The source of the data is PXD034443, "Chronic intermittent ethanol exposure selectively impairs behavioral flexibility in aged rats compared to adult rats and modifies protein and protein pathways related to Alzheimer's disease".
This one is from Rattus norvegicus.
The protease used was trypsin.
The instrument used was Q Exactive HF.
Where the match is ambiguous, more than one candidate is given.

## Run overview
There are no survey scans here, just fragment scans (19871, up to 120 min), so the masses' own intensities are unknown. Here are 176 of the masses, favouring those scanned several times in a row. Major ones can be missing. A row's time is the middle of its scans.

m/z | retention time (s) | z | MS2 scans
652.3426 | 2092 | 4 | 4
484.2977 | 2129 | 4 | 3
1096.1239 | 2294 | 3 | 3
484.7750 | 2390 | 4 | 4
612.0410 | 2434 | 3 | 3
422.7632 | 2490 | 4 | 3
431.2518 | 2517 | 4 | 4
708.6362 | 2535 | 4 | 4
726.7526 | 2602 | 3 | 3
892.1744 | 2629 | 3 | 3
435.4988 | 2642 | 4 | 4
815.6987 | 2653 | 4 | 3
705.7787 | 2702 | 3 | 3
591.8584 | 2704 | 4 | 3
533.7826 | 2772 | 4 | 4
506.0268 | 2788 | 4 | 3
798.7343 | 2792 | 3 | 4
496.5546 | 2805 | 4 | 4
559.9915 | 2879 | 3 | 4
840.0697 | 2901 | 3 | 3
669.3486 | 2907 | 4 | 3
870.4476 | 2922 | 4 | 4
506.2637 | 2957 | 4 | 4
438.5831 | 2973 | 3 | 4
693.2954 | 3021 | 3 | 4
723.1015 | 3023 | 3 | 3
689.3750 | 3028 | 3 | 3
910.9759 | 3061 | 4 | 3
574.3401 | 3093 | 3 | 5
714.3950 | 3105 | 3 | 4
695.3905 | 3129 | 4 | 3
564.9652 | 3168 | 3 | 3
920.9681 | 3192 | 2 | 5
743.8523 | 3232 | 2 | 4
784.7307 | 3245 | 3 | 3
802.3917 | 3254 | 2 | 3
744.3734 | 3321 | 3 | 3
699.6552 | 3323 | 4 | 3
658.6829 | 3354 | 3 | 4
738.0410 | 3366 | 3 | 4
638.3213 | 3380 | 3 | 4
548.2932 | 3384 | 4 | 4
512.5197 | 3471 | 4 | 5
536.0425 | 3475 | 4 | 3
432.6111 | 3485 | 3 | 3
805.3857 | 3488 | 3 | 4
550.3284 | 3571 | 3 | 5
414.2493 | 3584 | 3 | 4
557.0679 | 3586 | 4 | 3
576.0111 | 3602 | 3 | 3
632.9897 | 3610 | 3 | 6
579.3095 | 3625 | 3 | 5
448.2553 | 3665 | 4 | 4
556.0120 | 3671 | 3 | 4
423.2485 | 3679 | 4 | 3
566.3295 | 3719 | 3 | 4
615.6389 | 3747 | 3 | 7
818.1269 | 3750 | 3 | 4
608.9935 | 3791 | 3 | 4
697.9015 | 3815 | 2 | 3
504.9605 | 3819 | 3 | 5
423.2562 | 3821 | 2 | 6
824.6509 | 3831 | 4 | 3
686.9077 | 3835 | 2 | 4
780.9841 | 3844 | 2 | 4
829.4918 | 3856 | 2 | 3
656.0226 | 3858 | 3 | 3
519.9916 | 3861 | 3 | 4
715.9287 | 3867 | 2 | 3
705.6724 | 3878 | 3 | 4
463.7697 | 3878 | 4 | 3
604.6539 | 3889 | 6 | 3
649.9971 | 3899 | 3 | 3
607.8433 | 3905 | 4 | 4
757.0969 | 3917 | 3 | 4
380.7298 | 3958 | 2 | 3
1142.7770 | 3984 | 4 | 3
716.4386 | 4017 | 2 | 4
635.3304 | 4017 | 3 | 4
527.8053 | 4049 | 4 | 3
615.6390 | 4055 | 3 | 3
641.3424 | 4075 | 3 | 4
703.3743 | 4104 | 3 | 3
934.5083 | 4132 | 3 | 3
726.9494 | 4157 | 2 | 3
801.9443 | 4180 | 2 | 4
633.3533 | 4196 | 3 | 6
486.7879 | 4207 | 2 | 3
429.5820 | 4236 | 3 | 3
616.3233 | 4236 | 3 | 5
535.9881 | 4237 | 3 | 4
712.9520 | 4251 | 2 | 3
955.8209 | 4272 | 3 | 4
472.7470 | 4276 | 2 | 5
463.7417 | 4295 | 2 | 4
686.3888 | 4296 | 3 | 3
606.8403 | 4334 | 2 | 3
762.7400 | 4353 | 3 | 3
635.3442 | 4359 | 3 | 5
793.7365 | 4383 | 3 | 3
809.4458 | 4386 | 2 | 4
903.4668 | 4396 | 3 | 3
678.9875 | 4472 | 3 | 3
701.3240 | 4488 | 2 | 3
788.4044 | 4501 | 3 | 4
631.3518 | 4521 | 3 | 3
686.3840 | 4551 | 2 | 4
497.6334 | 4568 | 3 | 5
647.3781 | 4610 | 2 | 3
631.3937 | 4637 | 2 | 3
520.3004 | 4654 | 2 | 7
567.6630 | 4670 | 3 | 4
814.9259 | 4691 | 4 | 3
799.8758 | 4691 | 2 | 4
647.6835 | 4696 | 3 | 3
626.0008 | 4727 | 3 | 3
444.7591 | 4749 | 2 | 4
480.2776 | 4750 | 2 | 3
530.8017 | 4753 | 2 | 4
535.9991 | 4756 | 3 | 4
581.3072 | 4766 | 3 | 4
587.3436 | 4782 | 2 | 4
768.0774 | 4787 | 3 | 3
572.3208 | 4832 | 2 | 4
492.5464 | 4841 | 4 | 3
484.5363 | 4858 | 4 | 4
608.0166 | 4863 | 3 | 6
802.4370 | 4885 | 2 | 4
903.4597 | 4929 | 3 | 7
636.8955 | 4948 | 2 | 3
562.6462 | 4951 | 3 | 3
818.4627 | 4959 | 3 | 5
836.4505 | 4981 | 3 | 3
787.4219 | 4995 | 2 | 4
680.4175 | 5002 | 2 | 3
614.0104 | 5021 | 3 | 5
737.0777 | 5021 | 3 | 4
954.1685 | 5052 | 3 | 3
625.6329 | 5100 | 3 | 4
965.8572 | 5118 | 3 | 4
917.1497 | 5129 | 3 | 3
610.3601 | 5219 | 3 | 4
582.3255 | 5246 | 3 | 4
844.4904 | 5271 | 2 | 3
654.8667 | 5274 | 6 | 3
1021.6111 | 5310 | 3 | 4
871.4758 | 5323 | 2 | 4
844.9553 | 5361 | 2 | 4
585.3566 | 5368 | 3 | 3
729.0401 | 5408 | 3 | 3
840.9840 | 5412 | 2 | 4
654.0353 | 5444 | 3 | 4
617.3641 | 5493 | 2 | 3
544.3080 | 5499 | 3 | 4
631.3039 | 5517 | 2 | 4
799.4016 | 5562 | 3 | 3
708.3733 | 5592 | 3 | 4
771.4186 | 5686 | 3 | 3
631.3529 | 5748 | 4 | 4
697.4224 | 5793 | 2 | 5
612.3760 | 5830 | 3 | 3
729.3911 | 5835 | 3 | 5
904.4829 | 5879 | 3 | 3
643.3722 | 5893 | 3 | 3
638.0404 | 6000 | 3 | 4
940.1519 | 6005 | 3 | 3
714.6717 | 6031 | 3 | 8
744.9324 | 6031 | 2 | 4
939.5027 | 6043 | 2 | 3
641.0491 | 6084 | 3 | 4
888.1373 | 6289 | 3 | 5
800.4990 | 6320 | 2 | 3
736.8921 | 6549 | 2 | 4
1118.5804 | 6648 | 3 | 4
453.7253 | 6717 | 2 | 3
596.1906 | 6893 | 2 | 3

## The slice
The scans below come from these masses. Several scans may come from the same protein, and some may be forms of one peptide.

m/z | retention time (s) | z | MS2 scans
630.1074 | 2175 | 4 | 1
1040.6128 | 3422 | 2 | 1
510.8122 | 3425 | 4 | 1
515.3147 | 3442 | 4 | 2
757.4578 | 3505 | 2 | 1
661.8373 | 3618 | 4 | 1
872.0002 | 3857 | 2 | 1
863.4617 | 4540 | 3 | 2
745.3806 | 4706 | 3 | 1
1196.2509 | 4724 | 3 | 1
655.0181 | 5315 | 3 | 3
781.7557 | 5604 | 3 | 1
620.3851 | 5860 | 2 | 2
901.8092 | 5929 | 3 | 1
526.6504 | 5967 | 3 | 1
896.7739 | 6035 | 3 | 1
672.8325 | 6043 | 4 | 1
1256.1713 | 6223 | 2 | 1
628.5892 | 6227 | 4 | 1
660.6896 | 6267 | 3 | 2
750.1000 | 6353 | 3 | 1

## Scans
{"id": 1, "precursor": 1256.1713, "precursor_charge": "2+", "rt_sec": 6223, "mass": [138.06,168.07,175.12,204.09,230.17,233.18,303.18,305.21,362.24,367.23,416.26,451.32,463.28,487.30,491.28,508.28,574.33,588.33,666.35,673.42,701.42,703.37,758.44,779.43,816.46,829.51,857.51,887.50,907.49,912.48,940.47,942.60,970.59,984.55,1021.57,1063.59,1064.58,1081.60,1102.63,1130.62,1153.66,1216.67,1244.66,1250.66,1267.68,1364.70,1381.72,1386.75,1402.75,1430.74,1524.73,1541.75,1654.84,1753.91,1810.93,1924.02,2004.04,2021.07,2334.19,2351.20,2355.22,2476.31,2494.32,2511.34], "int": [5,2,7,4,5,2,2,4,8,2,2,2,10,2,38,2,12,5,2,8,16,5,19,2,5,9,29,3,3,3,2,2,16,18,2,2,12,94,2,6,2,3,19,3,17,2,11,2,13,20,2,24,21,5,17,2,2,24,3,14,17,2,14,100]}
Peak assignments: y1 175.12; y2 303.18; y3 416.26; y4 487.30; y5 574.33; y6 703.37; y7 816.46; y8 887.50; y9 984.55; y10 1081.60; y11 1267.68; y12 1381.72; y13 1541.75; y14 1654.84; y15 1753.91; y16 1810.93; y17 1924.02; y18 2021.07; b1 362.24; b2 491.28; b3 588.33; b4 701.42; b5 758.44; b6 857.51; b7 970.59; b8 1130.62; b9 1244.66; b10 1430.74; y10-H2O 1063.59; y10-NH3 1064.58; y11-NH3 1250.66; y12-NH3 1364.70; y13-NH3 1524.73; y18-NH3 2004.04; a2 463.28; a4 673.42; a6 829.51; a7 942.60; a8 1102.63; a9 1216.67; a10 1402.75; p 2511.34; int. PLGV 367.23; int. PPALE 508.28; tag ion 305.21
Matches:
* [+304.2071]-GEPLGVIC[+57.0215]NWPPALESALQR | very strong
Source protein: Disco-interacting protein 2 homolog B (Dip2b, A0ABK0M0J6)

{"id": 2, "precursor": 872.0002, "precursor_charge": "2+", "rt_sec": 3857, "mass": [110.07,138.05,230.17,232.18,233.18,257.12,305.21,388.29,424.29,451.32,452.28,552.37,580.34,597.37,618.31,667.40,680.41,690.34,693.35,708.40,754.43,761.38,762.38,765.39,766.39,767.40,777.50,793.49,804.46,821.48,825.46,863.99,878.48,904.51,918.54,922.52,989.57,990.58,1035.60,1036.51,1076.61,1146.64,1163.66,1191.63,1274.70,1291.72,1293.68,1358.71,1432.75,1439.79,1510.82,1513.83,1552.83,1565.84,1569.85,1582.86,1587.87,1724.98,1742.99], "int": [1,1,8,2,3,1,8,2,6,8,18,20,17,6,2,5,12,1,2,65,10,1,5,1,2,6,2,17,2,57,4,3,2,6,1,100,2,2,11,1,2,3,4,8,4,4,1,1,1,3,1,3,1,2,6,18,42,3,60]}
Peak assignments: y1 451.32; y2 552.37; y3 667.40; y4 754.43; y5 825.46; y6 922.52; y7 1035.60; y8 1163.66; y9 1291.72; b1 452.28; b2 580.34; b3 708.40; b4 821.48; b5 918.54; b6 989.57; b7 1076.61; b8 1191.63; y6-H2O 904.51; y8-NH3 1146.64; y9-NH3 1274.70; b4-NH3 804.46; a1 424.29; a3 680.41; a4 793.49; p 1742.99; int. QQ 257.12; tag ion 305.21
Matches:
* [+304.2071]-FQQIPASDTK[+304.2071] | very strong
Source protein: Regulator of G-protein signaling 14 (Rgs14, O08773)

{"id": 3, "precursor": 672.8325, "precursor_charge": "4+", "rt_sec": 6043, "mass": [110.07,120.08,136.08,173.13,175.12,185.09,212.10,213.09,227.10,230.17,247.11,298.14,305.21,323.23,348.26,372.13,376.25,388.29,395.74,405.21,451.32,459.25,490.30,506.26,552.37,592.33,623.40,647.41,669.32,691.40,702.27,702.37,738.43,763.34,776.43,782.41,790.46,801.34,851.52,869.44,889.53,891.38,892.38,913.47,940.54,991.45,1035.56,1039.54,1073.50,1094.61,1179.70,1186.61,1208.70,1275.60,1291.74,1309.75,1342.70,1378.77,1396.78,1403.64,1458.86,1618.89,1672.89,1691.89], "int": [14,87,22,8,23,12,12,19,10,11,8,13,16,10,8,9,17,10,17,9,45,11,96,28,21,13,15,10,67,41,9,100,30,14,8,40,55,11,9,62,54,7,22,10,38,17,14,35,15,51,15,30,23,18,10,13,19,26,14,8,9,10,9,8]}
Peak assignments: y1 175.12; y3 405.21; y4 506.26; y5 669.32; y6 782.41; y7 869.44; y9 1039.54; y10 1186.61; y12 1342.70; b1 376.25; b2 490.30; b4 702.37; b6 913.47; b7 1073.50; b10 1403.64; a1 348.26; int. PD-CO 185.09; int. NP 212.10; int. PD 213.09; int. PNC[+57.0215] 372.13; int. PNC[+57.0215]C[+57.0215]LG 702.27; immonium F 120.08; immonium Y 136.08; tag ion 305.21
Matches:
* [+304.2071]-ANPDPNC[+57.0215]C[+57.0215]LGVFGLSLYTTER | very strong
Source protein: Transformer-2 protein homolog beta (Tra2b, P62997)

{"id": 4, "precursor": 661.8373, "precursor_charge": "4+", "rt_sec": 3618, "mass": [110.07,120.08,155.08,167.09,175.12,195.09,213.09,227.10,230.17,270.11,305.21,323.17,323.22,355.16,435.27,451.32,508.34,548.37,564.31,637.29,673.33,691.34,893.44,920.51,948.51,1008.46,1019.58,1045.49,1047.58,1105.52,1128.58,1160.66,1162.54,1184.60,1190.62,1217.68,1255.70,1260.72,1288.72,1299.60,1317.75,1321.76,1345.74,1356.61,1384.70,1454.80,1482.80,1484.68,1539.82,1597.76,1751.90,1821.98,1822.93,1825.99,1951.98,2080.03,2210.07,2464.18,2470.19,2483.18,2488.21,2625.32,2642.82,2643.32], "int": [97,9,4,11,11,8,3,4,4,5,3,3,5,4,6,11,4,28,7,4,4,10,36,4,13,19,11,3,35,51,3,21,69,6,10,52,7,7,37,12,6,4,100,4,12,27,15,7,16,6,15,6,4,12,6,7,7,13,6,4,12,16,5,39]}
Peak assignments: y1 175.12; y3 435.27; y4 564.31; y7 893.44; y8 1008.46; y9 1105.52; y10 1162.54; y11 1299.60; y12 1356.61; y14 1484.68; y15 1597.76; b6 948.51; b7 1047.58; b8 1160.66; b9 1217.68; b10 1288.72; b11 1345.74; b12 1482.80; b13 1539.82; b15 1751.90; b16 1822.93; b17 1951.98; b19 2210.07; a6 920.51; a7 1019.58; a10 1260.72; a11 1317.75; a12 1454.80; int. GP 155.08; int. GH-CO 167.09; int. GH 195.09; int. PD 213.09; int. GPD 270.11; immonium H 110.07; immonium F 120.08; tag ion 305.21
Matches:
* [+304.2071]-REEGTAVLGAGHGPDAEEEFLR | very strong
Source protein: Family with sequence similarity 98, member C (Fam98c, F1LQ27)

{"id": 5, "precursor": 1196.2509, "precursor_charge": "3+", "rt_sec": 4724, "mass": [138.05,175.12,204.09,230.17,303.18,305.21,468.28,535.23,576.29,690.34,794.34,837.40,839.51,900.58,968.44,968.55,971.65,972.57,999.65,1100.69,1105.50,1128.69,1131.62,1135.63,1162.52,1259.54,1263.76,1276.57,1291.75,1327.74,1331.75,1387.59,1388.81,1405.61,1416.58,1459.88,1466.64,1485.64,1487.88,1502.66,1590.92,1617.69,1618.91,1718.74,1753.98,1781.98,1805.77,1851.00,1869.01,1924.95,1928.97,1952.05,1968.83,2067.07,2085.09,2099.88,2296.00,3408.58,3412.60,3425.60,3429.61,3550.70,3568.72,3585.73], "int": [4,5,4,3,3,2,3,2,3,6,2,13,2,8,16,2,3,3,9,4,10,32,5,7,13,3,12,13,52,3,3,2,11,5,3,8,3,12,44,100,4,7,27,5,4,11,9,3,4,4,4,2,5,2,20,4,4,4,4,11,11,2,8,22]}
Peak assignments: y1 175.12; y2 303.18; y4 576.29; y5 690.34; y6 837.40; y7 968.44; y8 1105.50; y9 1162.52; y10 1276.57; y11 1405.61; y12 1502.66; y13 1617.69; y14 1718.74; y15 1805.77; y16 1968.83; y17 2099.88; y19 2296.00; b1 468.28; b2 900.58; b3 999.65; b4 1128.69; b5 1291.75; b6 1388.81; b7 1487.88; b8 1618.91; b9 1781.98; b10 1869.01; b12 2085.09; y10-NH3 1259.54; y11-H2O 1387.59; y12-NH3 1485.64; b10-H2O 1851.00; b11-H2O 1952.05; b12-H2O 2067.07; a3 971.65; a4 1100.69; a5 1263.76; a7 1459.88; a8 1590.92; a9 1753.98; int. PENGH 535.23; tag ion 305.21
Matches:
* [+304.2071]-YK[+304.2071]VEYPVMYSTDPENGHMFNC[+57.0215]IQR | very strong
Source protein: Microsomal glutathione S-transferase 3 (Mgst3, D4ADS4)

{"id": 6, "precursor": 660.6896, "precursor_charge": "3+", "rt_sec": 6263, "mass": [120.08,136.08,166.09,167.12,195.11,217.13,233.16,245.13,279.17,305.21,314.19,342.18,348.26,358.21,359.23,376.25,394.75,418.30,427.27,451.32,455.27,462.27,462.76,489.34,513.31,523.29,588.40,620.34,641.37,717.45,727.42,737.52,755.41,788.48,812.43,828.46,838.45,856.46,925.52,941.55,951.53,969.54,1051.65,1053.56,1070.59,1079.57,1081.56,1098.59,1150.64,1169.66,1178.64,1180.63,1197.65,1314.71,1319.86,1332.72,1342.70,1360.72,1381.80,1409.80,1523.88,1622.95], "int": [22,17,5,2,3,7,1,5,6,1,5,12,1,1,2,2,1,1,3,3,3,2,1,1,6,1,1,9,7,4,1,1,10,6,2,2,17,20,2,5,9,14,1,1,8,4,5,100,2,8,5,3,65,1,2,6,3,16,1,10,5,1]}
Peak assignments: y1 166.09; y2 279.17; y4 523.29; y5 620.34; b1 376.25; b2 513.31; b3 641.37; b4 755.41; b5 856.46; b6 969.54; b7 1098.59; b8 1197.65; b9 1360.72; b5-H2O 838.45; b6-H2O 951.53; b7-NH3 1081.56; b8-NH3 1180.63; b9-H2O 1342.70; a1 348.26; a4 727.42; a5 828.46; a6 941.55; a7 1070.59; a8 1169.66; a9 1332.72; int. PP-CO 167.12; int. PP 195.11; int. PF-CO 217.13; int. PF 245.13; int. PPF 342.18; int. PFL 358.21; int. PPFL 455.27; immonium F 120.08; immonium Y 136.08; tag ion 305.21
Matches:
* [+304.2071]-AHQNTLEVYPPFLF | very strong
Source protein: Microsomal glutathione S-transferase 3 (Mgst3, D4ADS4)

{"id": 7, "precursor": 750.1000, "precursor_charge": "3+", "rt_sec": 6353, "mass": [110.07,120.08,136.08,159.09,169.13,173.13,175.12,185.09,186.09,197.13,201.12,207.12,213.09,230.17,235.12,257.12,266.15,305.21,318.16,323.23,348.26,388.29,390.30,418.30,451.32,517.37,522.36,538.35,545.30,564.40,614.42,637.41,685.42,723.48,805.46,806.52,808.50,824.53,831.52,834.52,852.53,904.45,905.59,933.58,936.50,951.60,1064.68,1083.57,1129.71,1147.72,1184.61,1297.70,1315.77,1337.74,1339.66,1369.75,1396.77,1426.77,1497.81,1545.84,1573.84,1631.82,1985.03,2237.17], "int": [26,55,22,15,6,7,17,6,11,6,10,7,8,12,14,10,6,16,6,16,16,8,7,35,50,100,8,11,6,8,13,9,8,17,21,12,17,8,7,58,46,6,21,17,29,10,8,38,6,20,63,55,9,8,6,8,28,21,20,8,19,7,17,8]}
Peak assignments: y1 175.12; y4 545.30; y6 805.46; y7 936.50; y8 1083.57; y9 1184.61; y10 1297.70; y11 1396.77; y12 1497.81; b1 418.30; b2 517.37; b3 614.42; b5 852.53; b6 951.60; b7 1064.68; b5-H2O 834.52; b6-H2O 933.58; b8-H2O 1147.72; a1 390.30; a5 824.53; int. VP-CO 169.13; int. TV-CO 173.13; int. VP 197.13; int. TV 201.12; int. PH-CO 207.12; int. PH 235.12; immonium H 110.07; immonium F 120.08; tag ion 305.21
Matches:
* [+304.2071]-LVPHTVLTFMFLEQLR | very strong
Source protein: Mitochondrial dicarboxylate carrier (Slc25a10, O89035)

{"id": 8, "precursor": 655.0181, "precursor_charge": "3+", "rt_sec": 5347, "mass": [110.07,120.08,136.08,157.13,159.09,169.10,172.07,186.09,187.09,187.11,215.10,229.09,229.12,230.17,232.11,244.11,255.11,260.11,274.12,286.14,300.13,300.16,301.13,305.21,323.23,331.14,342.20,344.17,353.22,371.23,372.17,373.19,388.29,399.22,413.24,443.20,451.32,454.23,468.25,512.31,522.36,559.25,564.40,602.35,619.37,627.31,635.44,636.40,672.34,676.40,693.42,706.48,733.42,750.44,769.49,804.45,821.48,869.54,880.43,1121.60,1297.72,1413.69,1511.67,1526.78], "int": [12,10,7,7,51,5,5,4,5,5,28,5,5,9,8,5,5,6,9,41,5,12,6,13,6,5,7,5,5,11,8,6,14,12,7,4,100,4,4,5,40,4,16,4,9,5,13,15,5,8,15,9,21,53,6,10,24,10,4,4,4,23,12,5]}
Peak assignments: y1 451.32; y2 522.36; y3 636.40; y4 693.42; y5 750.44; y6 821.48; y9 1121.60; b2 215.10; b3 286.14; b4 399.22; b5 512.31; b6 672.34; y3-NH3 619.37; y4-NH3 676.40; y5-NH3 733.42; y6-NH3 804.45; a2 187.11; a4 371.23; int. GN 172.07; int. NA 186.09; int. GGN 229.09; int. C[+57.0215]V-CO 232.11; int. GW 244.11; int. C[+57.0215]V 260.11; int. LC[+57.0215] 274.12; int. AGGN 300.13; int. DAI 300.16; int. GGW 301.13; int. C[+57.0215]VA 331.14; int. AGGW 372.17; int. LC[+57.0215]V 373.19; int. DAIL 413.24; immonium W 159.09; tag ion 305.21
Matches:
* VDAILC[+57.0215]VAGGWAGGNAK[+304.2071] | very strong
Source protein: Dihydropteridine reductase (Qdpr, P11348)

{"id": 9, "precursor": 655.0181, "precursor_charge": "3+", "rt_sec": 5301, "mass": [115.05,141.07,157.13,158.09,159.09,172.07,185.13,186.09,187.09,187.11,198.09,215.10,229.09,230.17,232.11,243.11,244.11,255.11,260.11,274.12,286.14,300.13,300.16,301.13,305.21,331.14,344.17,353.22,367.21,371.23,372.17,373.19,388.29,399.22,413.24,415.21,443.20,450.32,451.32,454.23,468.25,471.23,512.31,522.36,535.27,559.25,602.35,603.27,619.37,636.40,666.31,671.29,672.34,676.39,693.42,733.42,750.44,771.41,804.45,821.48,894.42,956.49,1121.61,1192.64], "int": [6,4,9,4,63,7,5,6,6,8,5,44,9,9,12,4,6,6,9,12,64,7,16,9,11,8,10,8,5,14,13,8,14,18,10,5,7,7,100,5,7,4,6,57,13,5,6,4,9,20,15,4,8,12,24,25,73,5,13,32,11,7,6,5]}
Same precursor as scan 8. Shared peaks include scan 8's b6, y1, y2, y3, y4, y5, y6 and y9.
Peak assignments: y1 451.32; y2 522.36; y3 636.40; y4 693.42; y5 750.44; y6 821.48; y9 1121.61; y10 1192.64; b2 215.10; b3 286.14; b4 399.22; b5 512.31; b6 672.34; b7 771.41; b10 956.49; y3-NH3 619.37; y4-NH3 676.39; y5-NH3 733.42; y5-NH3++ 367.21; y6-NH3 804.45; a2 187.11; a4 371.23; int. GG 115.05; int. AI-CO 157.13; int. NA-CO 158.09; int. GN 172.07; int. AI 185.13; int. NA 186.09; int. GGN 229.09; int. C[+57.0215]V-CO 232.11; int. GNA 243.11; int. GW 244.11; int. C[+57.0215]V 260.11; int. LC[+57.0215] 274.12; int. AGGN 300.13; int. DAI 300.16; int. GGW 301.13; int. C[+57.0215]VA 331.14; int. AGGW 372.17; int. LC[+57.0215]V 373.19; int. DAIL 413.24; immonium W 159.09; tag ion 305.21
Matches:
* VDAILC[+57.0215]VAGGWAGGNAK[+304.2071] | very strong
Source protein: Dihydropteridine reductase (Qdpr, P11348)

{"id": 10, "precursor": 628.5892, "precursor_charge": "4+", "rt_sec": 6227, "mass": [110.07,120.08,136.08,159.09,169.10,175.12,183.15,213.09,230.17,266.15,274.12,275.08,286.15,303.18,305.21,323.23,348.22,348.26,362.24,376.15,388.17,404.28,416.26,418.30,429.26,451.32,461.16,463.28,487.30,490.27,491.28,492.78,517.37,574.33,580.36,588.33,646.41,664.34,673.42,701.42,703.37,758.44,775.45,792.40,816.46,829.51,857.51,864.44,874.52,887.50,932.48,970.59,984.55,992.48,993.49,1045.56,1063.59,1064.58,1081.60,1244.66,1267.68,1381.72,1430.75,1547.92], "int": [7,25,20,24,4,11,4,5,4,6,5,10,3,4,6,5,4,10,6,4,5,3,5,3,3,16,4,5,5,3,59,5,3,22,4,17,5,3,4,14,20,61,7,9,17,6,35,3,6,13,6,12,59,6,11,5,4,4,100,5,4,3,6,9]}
Same neutral mass as scan 1, at another charge and at about the same time. Shared peaks include that scan's y5, y6, y7, y8, y9, y10, y11 and y12.
Peak assignments: y1 175.12; y2 303.18; y3 416.26; y4 487.30; y5 574.33; y6 703.37; y7 816.46; y8 887.50; y9 984.55; y9++ 492.78; y10 1081.60; y11 1267.68; y12 1381.72; b1 362.24; b2 491.28; b3 588.33; b4 701.42; b5 758.44; b6 857.51; b7 970.59; b9 1244.66; b10 1430.75; y2-NH3 286.15; y10-H2O 1063.59; y10-NH3 1064.58; a2 463.28; a4 673.42; a6 829.51; int. PA 169.10; int. PPA 266.15; int. IC[+57.0215] 274.12; int. C[+57.0215]N 275.08; int. IC[+57.0215]N 388.17; int. C[+57.0215]NW 461.16; immonium W 159.09; tag ion 305.21
Matches:
* [+304.2071]-GEPLGVIC[+57.0215]NWPPALESALQR | very strong
Source protein: Disco-interacting protein 2 homolog B (Dip2b, A0ABK0M0J6)

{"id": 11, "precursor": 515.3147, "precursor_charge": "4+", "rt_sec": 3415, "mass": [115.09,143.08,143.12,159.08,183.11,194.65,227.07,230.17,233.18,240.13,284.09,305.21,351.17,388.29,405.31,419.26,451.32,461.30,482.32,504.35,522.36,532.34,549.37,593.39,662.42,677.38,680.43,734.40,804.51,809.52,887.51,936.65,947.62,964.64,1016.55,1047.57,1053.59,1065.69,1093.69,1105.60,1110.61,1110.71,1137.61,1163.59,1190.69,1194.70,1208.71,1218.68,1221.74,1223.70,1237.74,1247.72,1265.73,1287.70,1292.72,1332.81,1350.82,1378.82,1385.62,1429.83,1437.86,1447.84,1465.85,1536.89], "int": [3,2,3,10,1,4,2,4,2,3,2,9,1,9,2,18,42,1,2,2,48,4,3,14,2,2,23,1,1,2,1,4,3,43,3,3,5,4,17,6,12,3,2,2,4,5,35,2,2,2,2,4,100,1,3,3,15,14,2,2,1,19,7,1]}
Peak assignments: y1 451.32; y2 522.36; y3 593.39; y4 680.43; b1 419.26; b2 532.34; b3 964.64; b4 1093.69; b5 1208.71; b6 1265.73; b7 1378.82; b8 1465.85; b9 1536.89; y4-H2O 662.42; b3-NH3 947.62; b6-H2O 1247.72; b8-H2O 1447.84; a2 504.35; a3 936.65; a4 1065.69; a6 1237.74; a7 1350.82; a8 1437.86; int. AA-CO 115.09; int. AA 143.08; int. SA 159.08; int. K[+304.2071]ED 677.38; int. K[+304.2071]EDG 734.40; tag ion 305.21
Matches:
* [+304.2071]-NLK[+304.2071]EDGISAAK[+304.2071] | very strong
Source protein: Guanine nucleotide-binding protein G(o) subunit alpha (Gnao1, P59215)

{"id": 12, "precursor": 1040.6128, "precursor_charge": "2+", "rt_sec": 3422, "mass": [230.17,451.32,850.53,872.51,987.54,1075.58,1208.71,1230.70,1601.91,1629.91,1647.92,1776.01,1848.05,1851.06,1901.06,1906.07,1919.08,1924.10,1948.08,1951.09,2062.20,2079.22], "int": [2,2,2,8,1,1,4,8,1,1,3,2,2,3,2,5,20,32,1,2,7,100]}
Peak assignments: y1 451.32; y6 850.53; y7 987.54; b5 1230.70; b10 1629.91; a10 1601.91
Matches:
* [+304.2071]-NLK[+304.2071]EDGISAAK[+304.2071] + a sodium ion in place of a proton (+21.982 Da) (site open) | weak
Source protein: Guanine nucleotide-binding protein G(o) subunit alpha (Gnao1, P59215), if the peptide is right

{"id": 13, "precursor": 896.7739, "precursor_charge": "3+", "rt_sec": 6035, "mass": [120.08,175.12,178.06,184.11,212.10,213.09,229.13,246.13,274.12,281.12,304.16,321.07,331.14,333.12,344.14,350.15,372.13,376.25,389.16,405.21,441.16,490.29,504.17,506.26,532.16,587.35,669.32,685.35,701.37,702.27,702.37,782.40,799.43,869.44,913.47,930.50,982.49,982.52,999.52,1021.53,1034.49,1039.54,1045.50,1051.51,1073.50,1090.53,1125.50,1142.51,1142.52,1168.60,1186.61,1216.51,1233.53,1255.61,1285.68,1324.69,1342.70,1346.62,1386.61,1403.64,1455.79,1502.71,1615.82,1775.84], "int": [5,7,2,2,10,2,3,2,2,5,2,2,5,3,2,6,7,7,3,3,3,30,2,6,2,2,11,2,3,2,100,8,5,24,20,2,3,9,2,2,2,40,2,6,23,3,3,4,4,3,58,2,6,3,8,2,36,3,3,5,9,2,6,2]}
The same neutral mass as scan 3, at another charge and at about the same time. Recurring here: scan 3's y3, y4, y5, y6, y7, y9, y10 and y12.
Peak assignments: y1 175.12; y2 304.16; y3 405.21; y4 506.26; y5 669.32; y6 782.40; y7 869.44; y8 982.52; y9 1039.54; y10 1186.61; y11 1285.68; y12 1342.70; y13 1455.79; y14 1615.82; y15 1775.84; b1 376.25; b2 490.29; b3 587.35; b4 702.37; b5 799.43; b6 913.47; b7 1073.50; b8 1233.53; b9 1346.62; b10 1403.64; b11 1502.71; y9-H2O 1021.53; y10-H2O 1168.60; y12-H2O 1324.69; b4-NH3 685.35; b8-NH3 1216.51; b10-NH3 1386.61; a7 1045.50; int. NP-CO 184.11; int. NP 212.10; int. PD 213.09; int. C[+57.0215]L-CO 246.13; int. C[+57.0215]L 274.12; int. C[+57.0215]C[+57.0215] 321.07; int. C[+57.0215]LG 331.14; int. PNC[+57.0215] 372.13; int. PNC[+57.0215]C[+57.0215] 532.16; int. PNC[+57.0215]C[+57.0215]LG 702.27; immonium F 120.08
Matches:
* [+304.2071]-ANPDPNC[+57.0215]C[+57.0215]LGVFGLSLYTTER | very strong
Source protein: Transformer-2 protein homolog beta (Tra2b, P62997)

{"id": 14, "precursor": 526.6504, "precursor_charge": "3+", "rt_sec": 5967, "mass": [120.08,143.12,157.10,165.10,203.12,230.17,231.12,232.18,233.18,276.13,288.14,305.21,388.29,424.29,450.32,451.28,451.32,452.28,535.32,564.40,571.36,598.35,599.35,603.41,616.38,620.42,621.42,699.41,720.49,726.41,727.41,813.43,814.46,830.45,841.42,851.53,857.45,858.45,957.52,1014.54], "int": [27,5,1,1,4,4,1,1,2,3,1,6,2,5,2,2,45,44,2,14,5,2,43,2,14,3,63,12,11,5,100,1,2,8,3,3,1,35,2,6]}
Peak assignments: y1 451.32; y2 564.40; y3 621.42; y4 720.49; y5 851.53; b1 452.28; b2 599.35; b3 727.41; b4 858.45; b5 957.52; b6 1014.54; y3-H2O 603.41; b4-NH3 841.42; a1 424.29; a2 571.36; a3 699.41; a4 830.45; int. VG 157.10; int. MV-CO 203.12; int. MV 231.12; int. FQ 276.13; int. MVG 288.14; immonium F 120.08; tag ion 305.21
Matches:
* [+304.2071]-FFQMVGLK[+304.2071] | very strong
Source protein: Parvalbumin alpha (Pvalb, P02625)

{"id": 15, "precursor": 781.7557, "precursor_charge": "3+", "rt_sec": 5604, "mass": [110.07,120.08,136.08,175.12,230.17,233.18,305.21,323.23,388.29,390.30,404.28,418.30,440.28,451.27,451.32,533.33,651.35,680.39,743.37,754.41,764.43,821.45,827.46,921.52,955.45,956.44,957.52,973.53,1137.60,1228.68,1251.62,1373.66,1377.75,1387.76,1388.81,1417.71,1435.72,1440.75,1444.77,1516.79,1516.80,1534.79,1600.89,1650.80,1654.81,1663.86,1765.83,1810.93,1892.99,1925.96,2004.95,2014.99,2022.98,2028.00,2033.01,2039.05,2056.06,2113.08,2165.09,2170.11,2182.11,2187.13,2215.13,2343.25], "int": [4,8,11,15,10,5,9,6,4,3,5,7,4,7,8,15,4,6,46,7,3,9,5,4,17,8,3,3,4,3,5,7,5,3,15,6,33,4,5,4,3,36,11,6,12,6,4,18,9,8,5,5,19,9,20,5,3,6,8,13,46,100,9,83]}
Peak assignments: y1 175.12; y3 451.27; y5 743.37; y7 955.45; y8 1387.76; y9 1516.80; y10 1663.86; y11 1810.93; y12 1925.96; b1 418.30; b2 533.33; b3 680.39; b4 827.46; b6 1388.81; b8 1600.89; b10 1892.99; b11 2056.06; b11-NH3 2039.05; a1 390.30; p 2343.25; immonium F 120.08; immonium Y 136.08; tag ion 305.21
Matches:
* [+304.2071]-LDFFEK[+304.2071]PDYEYLR | very strong
Source protein: Casein kinase I isoform gamma-1 (Csnk1g1, Q62761)

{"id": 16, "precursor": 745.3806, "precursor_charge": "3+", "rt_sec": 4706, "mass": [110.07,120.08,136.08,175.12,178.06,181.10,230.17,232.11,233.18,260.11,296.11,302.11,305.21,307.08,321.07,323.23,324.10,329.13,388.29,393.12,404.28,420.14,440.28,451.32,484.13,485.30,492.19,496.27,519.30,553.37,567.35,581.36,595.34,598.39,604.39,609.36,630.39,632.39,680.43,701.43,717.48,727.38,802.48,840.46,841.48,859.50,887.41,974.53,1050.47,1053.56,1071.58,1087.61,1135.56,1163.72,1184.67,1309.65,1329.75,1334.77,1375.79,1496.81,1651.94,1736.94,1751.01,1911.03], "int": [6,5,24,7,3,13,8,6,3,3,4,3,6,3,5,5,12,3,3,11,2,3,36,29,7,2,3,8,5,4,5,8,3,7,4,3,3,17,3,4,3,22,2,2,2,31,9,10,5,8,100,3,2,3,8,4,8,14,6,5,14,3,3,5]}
Peak assignments: y1 175.12; y6 630.39; y7 701.43; y8 802.48; y9 859.50; y10 974.53; y11 1071.58; y12 1184.67; b4 887.41; b5 1050.47; y9-H2O 841.48; y11-H2O 1053.56; a1 440.28; int. C[+57.0215]V-CO 232.11; int. C[+57.0215]V 260.11; int. C[+57.0215]C[+57.0215] 321.07; int. C[+57.0215]C[+57.0215]V 420.14; immonium Y 136.08; tag ion 305.21
Matches:
* [+304.2071]-YC[+57.0215]C[+57.0215]VYLPDGTASLALAR | strong
Source protein: Regulator of G-protein signaling 14 (Rgs14, O08773)

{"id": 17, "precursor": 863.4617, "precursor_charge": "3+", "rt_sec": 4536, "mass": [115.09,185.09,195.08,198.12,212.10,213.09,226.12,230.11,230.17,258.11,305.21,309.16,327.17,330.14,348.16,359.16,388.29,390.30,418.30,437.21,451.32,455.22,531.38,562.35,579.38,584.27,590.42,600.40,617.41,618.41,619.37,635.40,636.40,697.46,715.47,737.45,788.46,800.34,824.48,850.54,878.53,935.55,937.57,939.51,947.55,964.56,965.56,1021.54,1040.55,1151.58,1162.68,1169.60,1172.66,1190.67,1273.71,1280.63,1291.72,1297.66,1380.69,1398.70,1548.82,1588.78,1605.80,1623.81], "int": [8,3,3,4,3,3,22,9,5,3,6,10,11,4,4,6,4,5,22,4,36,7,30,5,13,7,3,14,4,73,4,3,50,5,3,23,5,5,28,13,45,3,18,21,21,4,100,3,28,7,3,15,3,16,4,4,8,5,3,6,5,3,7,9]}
Peak assignments: y1 451.32; y2 579.38; y3 636.40; y4 737.45; y5 824.48; y6 939.51; y7 1040.55; y8 1169.60; y9 1297.66; y10 1398.70; y12 1623.81; b1 418.30; b2 531.38; b3 618.41; b4 715.47; b5 878.53; b6 965.56; b8 1190.67; b9 1291.72; b11 1548.82; y2-NH3 562.35; y3-NH3 619.37; y8-H2O 1151.58; y9-NH3 1280.63; y10-H2O 1380.69; y12-H2O 1605.80; b3-H2O 600.40; b4-H2O 697.46; b6-H2O 947.55; b8-H2O 1172.66; b9-H2O 1273.71; a1 390.30; a3 590.42; a5 850.54; a6 937.57; a8 1162.68; int. SP 185.09; int. PQ-CO 198.12; int. QT-H2O 212.10; int. PQ 226.12; int. QT 230.11; int. QE 258.11; int. PQT-H2O 309.16; int. PQT 327.17; int. SPY-H2O 330.14; int. SPY 348.16; int. TQE 359.16; int. PQTQ 455.22; int. PQTQE 584.27; tag ion 305.21
Matches:
* [+304.2071]-LLSPYSPQTQETDSTGQK[+304.2071] | very strong
Source protein: Disco-interacting protein 2 homolog B (Dip2b, A0ABK0M0J6)

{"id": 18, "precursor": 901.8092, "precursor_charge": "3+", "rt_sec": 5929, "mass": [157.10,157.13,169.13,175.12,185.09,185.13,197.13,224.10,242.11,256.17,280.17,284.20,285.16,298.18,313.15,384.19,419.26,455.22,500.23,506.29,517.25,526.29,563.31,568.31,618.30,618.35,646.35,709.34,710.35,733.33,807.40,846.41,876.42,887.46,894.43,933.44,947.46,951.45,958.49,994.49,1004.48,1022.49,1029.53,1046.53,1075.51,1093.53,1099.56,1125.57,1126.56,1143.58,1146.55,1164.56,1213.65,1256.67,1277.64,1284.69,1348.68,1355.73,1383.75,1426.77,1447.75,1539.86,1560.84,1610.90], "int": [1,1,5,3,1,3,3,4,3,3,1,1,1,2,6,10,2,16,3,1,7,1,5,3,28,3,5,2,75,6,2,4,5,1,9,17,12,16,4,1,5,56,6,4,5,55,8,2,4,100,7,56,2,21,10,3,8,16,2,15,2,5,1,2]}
Peak assignments: y1 175.12; y4 517.25; y5 618.30; y6 733.33; y7 846.41; y8 947.46; y9 1046.53; y10 1143.58; y11 1256.67; y12 1355.73; y13 1426.77; y14 1539.86; y15 1610.90; y22++ 1099.56; b1 419.26; b2 506.29; b3 563.31; b4 710.35; b5 807.40; b6 894.43; b7 951.45; b8 1022.49; b9 1093.53; b10 1164.56; b11 1277.64; b12 1348.68; b13 1447.75; b14 1560.84; y4-NH3 500.23; y10-H2O 1125.57; y10-NH3 1126.56; b4-CH4SO 646.35; b6-H2O 876.42; b7-CH4SO 887.46; b7-H2O 933.44; b8-CH4SO 958.49; b8-H2O 1004.48; b9-CH4SO 1029.53; b9-H2O 1075.51; b10-H2O 1146.55; b11-CH4SO 1213.65; b12-CH4SO 1284.69; b13-CH4SO 1383.75; a8 994.49; int. PS-CO 157.10; int. AI-CO 157.13; int. PV-CO 169.13; int. PS 185.09; int. AI 185.13; int. PV 197.13; int. PSG-H2O 224.10; int. PSG 242.11; int. AAI 256.17; int. PVT-H2O 280.17; int. IAV 284.20; int. PVT 298.18; int. PSGA 313.15; int. PSGAA 384.19; int. PSGAAA 455.22; int. PVTLD 526.29
Matches:
* [+304.2071]-NSGM[+15.9949]PSGAAAIAVLPVTLDTPMNR | very strong
Source protein: Dihydropteridine reductase (Qdpr, P11348)

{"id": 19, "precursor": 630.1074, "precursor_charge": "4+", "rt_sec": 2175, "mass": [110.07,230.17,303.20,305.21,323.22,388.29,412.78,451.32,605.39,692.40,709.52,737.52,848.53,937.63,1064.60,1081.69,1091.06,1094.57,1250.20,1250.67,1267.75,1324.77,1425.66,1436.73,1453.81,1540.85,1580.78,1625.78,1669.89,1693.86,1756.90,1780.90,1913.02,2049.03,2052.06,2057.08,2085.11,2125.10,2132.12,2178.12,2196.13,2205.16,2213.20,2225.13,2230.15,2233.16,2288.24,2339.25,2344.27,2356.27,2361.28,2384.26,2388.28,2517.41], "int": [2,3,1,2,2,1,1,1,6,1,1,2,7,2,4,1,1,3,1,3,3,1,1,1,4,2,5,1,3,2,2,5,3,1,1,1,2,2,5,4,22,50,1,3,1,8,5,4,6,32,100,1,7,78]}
Peak assignments: y1 451.32; y3 605.39; y3++ 303.20; y5 848.53; y7 1064.60; y9 1250.67; y11 1436.73; y13 1580.78; y14 1693.86; y15 1780.90; b1 737.52; b2++ 412.78; b3 937.63; b5 1081.69; b7 1267.75; b8 1324.77; b9 1453.81; b10 1540.85; b11 1669.89; b13 1913.02; a1 709.52; p 2517.41; tag ion 305.21
Matches:
* [+304.2071]-K[+304.2071]SLGSGEGESESRPGK[+304.2071] | strong
Source protein: Regulator of G-protein signaling 14 (Rgs14, O08773)

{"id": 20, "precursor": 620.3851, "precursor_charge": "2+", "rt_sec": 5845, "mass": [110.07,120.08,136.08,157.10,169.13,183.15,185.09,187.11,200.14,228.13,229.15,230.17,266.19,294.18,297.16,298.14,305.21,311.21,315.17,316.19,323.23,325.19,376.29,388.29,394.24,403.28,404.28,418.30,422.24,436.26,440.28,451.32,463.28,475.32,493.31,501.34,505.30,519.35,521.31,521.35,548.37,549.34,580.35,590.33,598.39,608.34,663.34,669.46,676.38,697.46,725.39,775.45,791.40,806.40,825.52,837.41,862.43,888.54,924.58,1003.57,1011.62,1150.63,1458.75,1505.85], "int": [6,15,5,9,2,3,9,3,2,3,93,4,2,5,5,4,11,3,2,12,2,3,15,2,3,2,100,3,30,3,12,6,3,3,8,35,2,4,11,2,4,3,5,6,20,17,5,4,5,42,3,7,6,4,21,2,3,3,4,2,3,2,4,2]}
Peak assignments: y2 229.15; y3 316.19; b1 404.28; b2 501.34; b3 598.39; b4 697.46; b5 825.52; b6 924.58; b7 1011.62; a1 376.29; a4 669.46; int. SP-CO 157.10; int. SP 185.09; int. VS 187.11; int. VQ-CO 200.14; int. VQ 228.13; int. PPV 294.18; int. QVS-H2O 297.16; int. QVS 315.17; int. PVQ 325.19; int. PPVQ 422.24; int. PPVQV 521.31; int. PPVQVS 608.34; tag ion 305.21
Matches:
* [+304.2071]-VPPVQVSPL | very strong
Source protein: ATP synthase F(0) complex subunit e, mitochondrial (Atp5me, P29419)

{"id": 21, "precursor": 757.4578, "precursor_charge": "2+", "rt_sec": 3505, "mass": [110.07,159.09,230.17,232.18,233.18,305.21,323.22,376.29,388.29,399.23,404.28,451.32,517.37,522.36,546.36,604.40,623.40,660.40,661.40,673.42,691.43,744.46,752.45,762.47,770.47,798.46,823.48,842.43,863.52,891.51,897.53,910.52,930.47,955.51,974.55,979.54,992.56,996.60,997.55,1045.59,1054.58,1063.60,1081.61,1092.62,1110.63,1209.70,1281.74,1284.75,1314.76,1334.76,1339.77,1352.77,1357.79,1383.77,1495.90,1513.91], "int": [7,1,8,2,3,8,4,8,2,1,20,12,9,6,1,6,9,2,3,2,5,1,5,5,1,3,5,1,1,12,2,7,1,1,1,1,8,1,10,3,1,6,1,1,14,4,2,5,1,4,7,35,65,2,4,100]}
Peak assignments: y1 451.32; y2 522.36; y3 623.40; y4 752.45; y5 823.48; y6 910.52; y7 997.55; y8 1110.63; b1 404.28; b2 517.37; b3 604.40; b4 691.43; b5 762.47; b6 891.51; b7 992.56; b8 1063.60; y7-H2O 979.54; y8-H2O 1092.62; b4-H2O 673.42; b5-H2O 744.46; b7-H2O 974.55; b8-H2O 1045.59; a1 376.29; a6 863.52; p 1513.91; tag ion 305.21
Matches:
* [+304.2071]-VLSSAETAK[+304.2071] | very strong
Source protein: Spliceosome associated factor 3, U4/U6 recycling protein (Sart3, D3ZAS8)

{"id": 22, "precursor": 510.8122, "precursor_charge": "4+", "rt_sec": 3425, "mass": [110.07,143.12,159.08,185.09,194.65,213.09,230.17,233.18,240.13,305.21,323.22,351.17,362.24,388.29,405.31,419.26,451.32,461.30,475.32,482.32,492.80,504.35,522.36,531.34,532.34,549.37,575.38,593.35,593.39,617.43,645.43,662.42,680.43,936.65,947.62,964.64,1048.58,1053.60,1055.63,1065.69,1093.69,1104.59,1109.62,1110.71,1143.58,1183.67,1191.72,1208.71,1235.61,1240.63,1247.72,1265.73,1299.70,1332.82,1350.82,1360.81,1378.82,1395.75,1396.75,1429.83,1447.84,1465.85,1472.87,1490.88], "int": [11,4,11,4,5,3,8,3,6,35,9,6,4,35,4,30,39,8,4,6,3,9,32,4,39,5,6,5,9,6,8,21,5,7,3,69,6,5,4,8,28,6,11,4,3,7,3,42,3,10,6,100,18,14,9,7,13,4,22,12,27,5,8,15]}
Compared with scan 11, this peptide measures about 18.01 Da lighter. The peaks in common include scan 11's b3, b4, b5, b6, b7, y1, y2 and y3. Moved by the same mass: scan 11's b8 to 1447.84, y4 to 662.42.
Peak assignments: y1 451.32; y2 522.36; y3 593.39; y4 662.42; b1 419.26; b2 532.34; b3 964.64; b4 1093.69; b5 1208.71; b6 1265.73; b7 1378.82; b8 1447.84; y3-H2O 575.38; y9-H2O 1490.88; b3-NH3 947.62; b6-H2O 1247.72; b7-H2O 1360.81; b8-H2O 1429.83; a2 504.35; a3 936.65; a4 1065.69; a7 1350.82; int. GIS[-18.0106] 240.13; tag ion 305.21
Matches:
* [+304.2071]-NLK[+304.2071]EDGIS[-18.0106]AAK[+304.2071] | moderate
Source protein: Guanine nucleotide-binding protein G(o) subunit alpha (Gnao1, P59215), if the peptide is right

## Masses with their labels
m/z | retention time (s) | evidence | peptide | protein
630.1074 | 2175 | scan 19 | [+304.2071]-K[+304.2071]SLGSGEGESESRPGK[+304.2071] | Rgs14
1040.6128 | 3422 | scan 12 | [+304.2071]-NLK[+304.2071]EDGISAAK[+304.2071] plus a sodium ion in place of a proton (+21.982 Da), site not determined (only a guess) | Gnao1, if the peptide is right
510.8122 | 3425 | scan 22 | [+304.2071]-NLK[+304.2071]EDGIS[-18.0106]AAK[+304.2071] (uncertain) | Gnao1, if the peptide is right
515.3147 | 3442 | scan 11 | [+304.2071]-NLK[+304.2071]EDGISAAK[+304.2071] | Gnao1
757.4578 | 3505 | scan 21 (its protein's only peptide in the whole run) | [+304.2071]-VLSSAETAK[+304.2071] | Sart3 (rests on one peptide)
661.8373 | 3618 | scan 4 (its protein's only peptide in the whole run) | [+304.2071]-REEGTAVLGAGHGPDAEEEFLR | Fam98c (rests on one peptide)
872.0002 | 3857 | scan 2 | [+304.2071]-FQQIPASDTK[+304.2071] | Rgs14
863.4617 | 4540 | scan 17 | [+304.2071]-LLSPYSPQTQETDSTGQK[+304.2071] | Dip2b
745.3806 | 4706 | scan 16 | [+304.2071]-YC[+57.0215]C[+57.0215]VYLPDGTASLALAR | Rgs14
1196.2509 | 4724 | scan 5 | [+304.2071]-YK[+304.2071]VEYPVMYSTDPENGHMFNC[+57.0215]IQR | Mgst3
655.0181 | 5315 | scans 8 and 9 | VDAILC[+57.0215]VAGGWAGGNAK[+304.2071] | Qdpr
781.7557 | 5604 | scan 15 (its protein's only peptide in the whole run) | [+304.2071]-LDFFEK[+304.2071]PDYEYLR | Csnk1g1 (rests on one peptide)
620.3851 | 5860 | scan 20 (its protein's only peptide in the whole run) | [+304.2071]-VPPVQVSPL | Atp5me (rests on one peptide)
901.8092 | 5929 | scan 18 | [+304.2071]-NSGM[+15.9949]PSGAAAIAVLPVTLDTPMNR | Qdpr
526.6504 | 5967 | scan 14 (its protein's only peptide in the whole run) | [+304.2071]-FFQMVGLK[+304.2071] | Pvalb (rests on one peptide)
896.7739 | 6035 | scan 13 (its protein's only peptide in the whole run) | [+304.2071]-ANPDPNC[+57.0215]C[+57.0215]LGVFGLSLYTTER | Tra2b (rests on one peptide)
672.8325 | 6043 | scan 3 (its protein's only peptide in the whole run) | [+304.2071]-ANPDPNC[+57.0215]C[+57.0215]LGVFGLSLYTTER | Tra2b (rests on one peptide)
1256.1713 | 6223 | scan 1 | [+304.2071]-GEPLGVIC[+57.0215]NWPPALESALQR | Dip2b
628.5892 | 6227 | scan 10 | [+304.2071]-GEPLGVIC[+57.0215]NWPPALESALQR | Dip2b
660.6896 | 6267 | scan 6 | [+304.2071]-AHQNTLEVYPPFLF | Mgst3
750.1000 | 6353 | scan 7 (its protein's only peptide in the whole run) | [+304.2071]-LVPHTVLTFMFLEQLR | Slc25a10 (rests on one peptide)

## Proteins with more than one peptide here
- Scans 1, 10 and 17: 2 peptides of Disco-interacting protein 2 homolog B (Dip2b, A0ABK0M0J6). These scans cover residues 48-65 and 323-342 of its 1618 residues.
- Scans 2, 16 and 19: 3 peptides of Regulator of G-protein signaling 14 (Rgs14, O08773). These scans cover residues 103-112 and 285-317 of its 544 residues.
- Scans 5 and 6: 2 peptides of Microsomal glutathione S-transferase 3 (Mgst3, D4ADS4). These scans cover residues 105-142 of its 221 residues.
- Scans 8, 9 and 18: 2 peptides of Dihydropteridine reductase (Qdpr, P11348). These scans cover residues 77-93 and 165-188 of its 241 residues.